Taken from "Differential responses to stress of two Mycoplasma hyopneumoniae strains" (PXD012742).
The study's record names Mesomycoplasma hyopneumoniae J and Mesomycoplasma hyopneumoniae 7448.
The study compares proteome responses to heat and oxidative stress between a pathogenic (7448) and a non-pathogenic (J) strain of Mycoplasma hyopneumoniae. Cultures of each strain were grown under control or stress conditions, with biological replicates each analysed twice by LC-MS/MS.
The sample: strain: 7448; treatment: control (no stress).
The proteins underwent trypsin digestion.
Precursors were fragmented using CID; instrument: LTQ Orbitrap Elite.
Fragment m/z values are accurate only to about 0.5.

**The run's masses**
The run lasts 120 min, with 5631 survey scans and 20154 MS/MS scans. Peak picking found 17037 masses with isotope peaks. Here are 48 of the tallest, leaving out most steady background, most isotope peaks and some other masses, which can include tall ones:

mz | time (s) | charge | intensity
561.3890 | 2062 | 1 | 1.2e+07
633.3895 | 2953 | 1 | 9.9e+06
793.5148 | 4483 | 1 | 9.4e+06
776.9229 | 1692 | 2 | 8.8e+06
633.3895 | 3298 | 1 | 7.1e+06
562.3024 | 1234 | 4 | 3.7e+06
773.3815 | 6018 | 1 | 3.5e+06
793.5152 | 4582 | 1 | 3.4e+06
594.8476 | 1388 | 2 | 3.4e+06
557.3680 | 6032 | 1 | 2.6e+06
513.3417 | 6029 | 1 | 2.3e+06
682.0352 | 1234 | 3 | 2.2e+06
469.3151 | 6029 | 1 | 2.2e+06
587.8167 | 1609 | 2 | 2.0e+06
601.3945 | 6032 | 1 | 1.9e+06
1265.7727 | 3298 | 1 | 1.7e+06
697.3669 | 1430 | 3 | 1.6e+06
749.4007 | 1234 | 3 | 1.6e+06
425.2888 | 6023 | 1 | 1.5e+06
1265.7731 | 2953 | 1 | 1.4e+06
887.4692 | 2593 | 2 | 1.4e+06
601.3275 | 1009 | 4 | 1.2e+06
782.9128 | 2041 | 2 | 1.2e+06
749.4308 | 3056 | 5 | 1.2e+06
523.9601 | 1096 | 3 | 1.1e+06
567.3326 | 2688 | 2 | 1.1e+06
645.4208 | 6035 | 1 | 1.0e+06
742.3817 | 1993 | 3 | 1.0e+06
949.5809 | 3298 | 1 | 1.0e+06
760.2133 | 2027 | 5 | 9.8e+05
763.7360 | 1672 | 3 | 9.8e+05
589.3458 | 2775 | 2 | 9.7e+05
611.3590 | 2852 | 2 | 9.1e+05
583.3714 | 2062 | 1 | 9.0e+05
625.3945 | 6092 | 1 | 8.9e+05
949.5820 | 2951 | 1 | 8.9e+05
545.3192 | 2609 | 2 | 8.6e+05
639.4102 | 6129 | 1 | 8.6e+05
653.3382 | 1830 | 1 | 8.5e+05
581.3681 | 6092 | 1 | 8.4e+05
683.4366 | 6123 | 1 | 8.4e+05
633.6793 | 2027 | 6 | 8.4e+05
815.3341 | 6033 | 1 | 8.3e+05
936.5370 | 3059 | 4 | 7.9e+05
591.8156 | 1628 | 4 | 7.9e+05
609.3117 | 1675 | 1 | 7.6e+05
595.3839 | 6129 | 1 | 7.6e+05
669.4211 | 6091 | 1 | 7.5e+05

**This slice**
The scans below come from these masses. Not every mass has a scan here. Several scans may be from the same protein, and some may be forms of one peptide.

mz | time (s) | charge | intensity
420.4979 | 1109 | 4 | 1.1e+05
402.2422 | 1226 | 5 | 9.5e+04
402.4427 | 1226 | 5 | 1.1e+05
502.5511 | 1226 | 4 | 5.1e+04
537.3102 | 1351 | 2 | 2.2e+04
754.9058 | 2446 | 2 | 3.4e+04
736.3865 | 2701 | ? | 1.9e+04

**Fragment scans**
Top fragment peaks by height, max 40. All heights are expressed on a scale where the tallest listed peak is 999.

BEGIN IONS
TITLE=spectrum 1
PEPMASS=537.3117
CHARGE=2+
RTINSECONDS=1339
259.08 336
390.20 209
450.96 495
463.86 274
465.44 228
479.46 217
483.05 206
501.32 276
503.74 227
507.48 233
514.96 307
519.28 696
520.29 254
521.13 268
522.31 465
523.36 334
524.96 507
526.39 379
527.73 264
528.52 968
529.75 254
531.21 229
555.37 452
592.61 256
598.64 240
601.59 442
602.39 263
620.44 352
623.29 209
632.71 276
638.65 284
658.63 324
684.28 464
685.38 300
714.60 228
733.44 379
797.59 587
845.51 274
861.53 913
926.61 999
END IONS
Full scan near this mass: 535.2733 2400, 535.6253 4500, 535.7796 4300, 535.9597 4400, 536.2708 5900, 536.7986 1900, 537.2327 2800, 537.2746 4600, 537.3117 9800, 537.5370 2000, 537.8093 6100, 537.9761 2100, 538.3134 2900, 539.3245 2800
Peptide: LVKITELEE, probability 99%
Marked peaks:
mz,ion
390.20,y3
463.86,b8^2
501.32,y4-H2O
519.28,y4
520.29,y4 iso1
528.52,p-H2O^2
555.37,b5
620.44,y5
733.44,y6
797.59,b7
861.53,y7
926.61,b8

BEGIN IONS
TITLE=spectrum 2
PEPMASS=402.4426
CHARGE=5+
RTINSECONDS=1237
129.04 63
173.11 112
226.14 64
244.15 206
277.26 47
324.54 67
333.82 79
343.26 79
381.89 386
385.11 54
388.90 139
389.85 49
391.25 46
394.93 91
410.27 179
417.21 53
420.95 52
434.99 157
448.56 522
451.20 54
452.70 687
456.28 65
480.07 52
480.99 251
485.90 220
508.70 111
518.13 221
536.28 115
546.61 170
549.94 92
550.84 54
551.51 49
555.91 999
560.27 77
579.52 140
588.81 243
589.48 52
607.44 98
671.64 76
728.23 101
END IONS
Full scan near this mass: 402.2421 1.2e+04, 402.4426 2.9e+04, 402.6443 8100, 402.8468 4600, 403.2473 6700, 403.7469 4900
Peptide: SLKSHFRDELKPLLVPK via the M+1 peak, probability 99%
Marked peaks:
mz,ion
129.04,y1-H2O
173.11,a2
226.14,y2-H2O
244.15,y2
277.26,b5^2
333.82,y6^2
343.26,y3
456.28,y4
485.90,y12^3
518.13,b13^3
536.28,b5-NH3
555.91,b14^3
588.81,b15^3
607.44,b10^2
671.64,b11^2
728.23,y12^2

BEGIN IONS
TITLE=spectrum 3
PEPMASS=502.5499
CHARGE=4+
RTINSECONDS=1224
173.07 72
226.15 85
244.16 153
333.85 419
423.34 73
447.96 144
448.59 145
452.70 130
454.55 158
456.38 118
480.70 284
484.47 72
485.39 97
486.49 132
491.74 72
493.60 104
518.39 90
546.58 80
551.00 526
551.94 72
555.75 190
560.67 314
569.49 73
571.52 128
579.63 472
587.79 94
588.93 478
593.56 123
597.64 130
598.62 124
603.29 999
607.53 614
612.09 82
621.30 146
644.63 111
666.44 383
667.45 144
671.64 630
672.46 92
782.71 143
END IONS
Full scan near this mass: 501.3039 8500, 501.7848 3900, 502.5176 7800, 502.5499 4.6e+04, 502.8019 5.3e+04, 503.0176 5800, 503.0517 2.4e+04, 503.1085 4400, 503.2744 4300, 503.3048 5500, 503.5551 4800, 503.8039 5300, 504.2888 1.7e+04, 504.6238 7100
Peptide: SLKSHFRDELKPLLVPK, probability 99%
Marked peaks:
mz,ion
173.07,a2
226.15,y2-H2O
244.16,y2
333.85,y6^2
454.55,y8^2
456.38,y4
486.49,b8^2
551.00,b9^2
555.75,b14^3
560.67,y14^3
569.49,y5
588.93,b15^3
603.29,y15^3
607.53,b10^2
621.30,b16^3
666.44,y6
667.45,y6 iso1
671.64,b11^2

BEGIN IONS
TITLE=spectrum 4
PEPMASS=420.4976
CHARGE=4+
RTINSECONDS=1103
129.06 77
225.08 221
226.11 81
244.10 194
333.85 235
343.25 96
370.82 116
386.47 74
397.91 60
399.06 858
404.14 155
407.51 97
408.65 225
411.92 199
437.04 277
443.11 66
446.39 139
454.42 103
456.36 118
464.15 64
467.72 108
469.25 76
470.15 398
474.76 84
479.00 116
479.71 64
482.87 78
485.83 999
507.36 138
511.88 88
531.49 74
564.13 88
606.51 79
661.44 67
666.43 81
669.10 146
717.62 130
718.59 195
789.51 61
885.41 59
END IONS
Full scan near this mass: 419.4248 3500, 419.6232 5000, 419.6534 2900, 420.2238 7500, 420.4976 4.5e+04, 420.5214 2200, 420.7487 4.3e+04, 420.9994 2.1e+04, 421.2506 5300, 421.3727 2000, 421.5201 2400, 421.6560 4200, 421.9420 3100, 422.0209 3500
Compared with scan 3, the neutral mass is about 328.21 Da lighter. Shared peaks include that scan's y2, y4, y6, y6^2 and y8^2. Shifted by that mass, divided by the ion's charge: that scan's b10^2 to 443.11 (b7^2 here), b11^2 to 507.36 (b8^2 here), b16^3 to 511.88 (b13^3 here).
Peptide: SHFRDELKPLLVPK, probability 99%
Marked peaks:
mz,ion
129.06,y1-H2O
225.08,b2
244.10,y2
333.85,y6^2
343.25,y3
397.91,y7^2
408.65,b10^3
443.11,b7^2
454.42,y8^2
456.36,y4
485.83,y12^3
507.36,b8^2
511.88,b13^3
531.49,y13^3
666.43,y6
669.10,b11^2
718.59,b12^2
885.41,b7

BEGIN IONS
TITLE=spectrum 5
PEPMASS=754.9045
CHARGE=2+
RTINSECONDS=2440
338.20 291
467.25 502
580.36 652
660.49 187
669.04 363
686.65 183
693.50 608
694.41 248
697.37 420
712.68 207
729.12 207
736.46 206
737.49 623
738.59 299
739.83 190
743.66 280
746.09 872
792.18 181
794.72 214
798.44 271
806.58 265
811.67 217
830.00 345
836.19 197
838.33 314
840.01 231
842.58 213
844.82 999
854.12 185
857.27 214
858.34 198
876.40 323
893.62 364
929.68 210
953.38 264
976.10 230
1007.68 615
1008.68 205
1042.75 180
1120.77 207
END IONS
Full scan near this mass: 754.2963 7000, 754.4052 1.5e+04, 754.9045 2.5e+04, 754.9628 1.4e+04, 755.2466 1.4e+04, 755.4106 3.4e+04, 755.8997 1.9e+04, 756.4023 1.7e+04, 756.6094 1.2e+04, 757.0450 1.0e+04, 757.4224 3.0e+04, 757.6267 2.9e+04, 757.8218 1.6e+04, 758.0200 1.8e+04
Peptide: TASELNSLLLEYR, probability 99%
Marked peaks:
mz,ion
338.20,y2
467.25,y3
580.36,y4
669.04,y11^2
693.50,y5
694.41,y5 iso1
746.09,p-H2O^2
798.44,b8-H2O
806.58,y6
893.62,y7
929.68,b9
1007.68,y8
1008.68,y8 iso1
1042.75,b10
1120.77,y9

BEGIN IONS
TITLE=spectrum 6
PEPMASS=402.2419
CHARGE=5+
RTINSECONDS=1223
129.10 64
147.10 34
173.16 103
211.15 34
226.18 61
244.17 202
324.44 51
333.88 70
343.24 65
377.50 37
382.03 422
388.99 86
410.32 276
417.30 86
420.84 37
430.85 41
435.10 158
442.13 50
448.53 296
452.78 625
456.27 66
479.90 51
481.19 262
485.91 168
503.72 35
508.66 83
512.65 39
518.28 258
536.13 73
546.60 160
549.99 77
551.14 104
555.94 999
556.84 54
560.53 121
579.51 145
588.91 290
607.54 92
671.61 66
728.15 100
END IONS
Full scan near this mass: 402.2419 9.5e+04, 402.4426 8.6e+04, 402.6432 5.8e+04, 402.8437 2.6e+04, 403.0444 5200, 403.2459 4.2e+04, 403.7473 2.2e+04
Same neutral mass as scan 3, in a different charge state and at about the same time. Recurring here: that scan's b10^2, b11^2, b14^3, b15^3, y2, y4, y6^2 and y14^3.
Peptide: SLKSHFRDELKPLLVPK, probability 99%
Marked peaks:
mz,ion
129.10,y1-H2O
147.10,y1
173.16,a2
226.18,y2-H2O
244.17,y2
333.88,y6^2
343.24,y3
456.27,y4
518.28,b13^3
551.14,b9^2
555.94,b14^3
560.53,y14^3
588.91,b15^3
607.54,b10^2
671.61,b11^2
728.15,y12^2

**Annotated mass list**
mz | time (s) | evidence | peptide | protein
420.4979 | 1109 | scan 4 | SHFRDELKPLLVPK | rpmC
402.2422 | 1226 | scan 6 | SLKSHFRDELKPLLVPK | rpmC
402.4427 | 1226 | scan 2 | SLKSHFRDELKPLLVPK via the M+1 peak | rpmC
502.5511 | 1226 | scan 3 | SLKSHFRDELKPLLVPK | rpmC
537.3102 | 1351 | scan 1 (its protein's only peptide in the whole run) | LVKITELEE | Myo-inositol 2-dehydrogenase (Q4A8D7) (rests on one peptide)
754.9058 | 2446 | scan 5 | TASELNSLLLEYR | rpmC
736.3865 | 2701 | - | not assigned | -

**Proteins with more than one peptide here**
- Scans 2, 3, 4, 5 and 6: 3 peptides of Large ribosomal subunit protein uL29 (rpmC, Q4A8H9). These scans cover residues 10-22 and 89-105 of its 121 residues.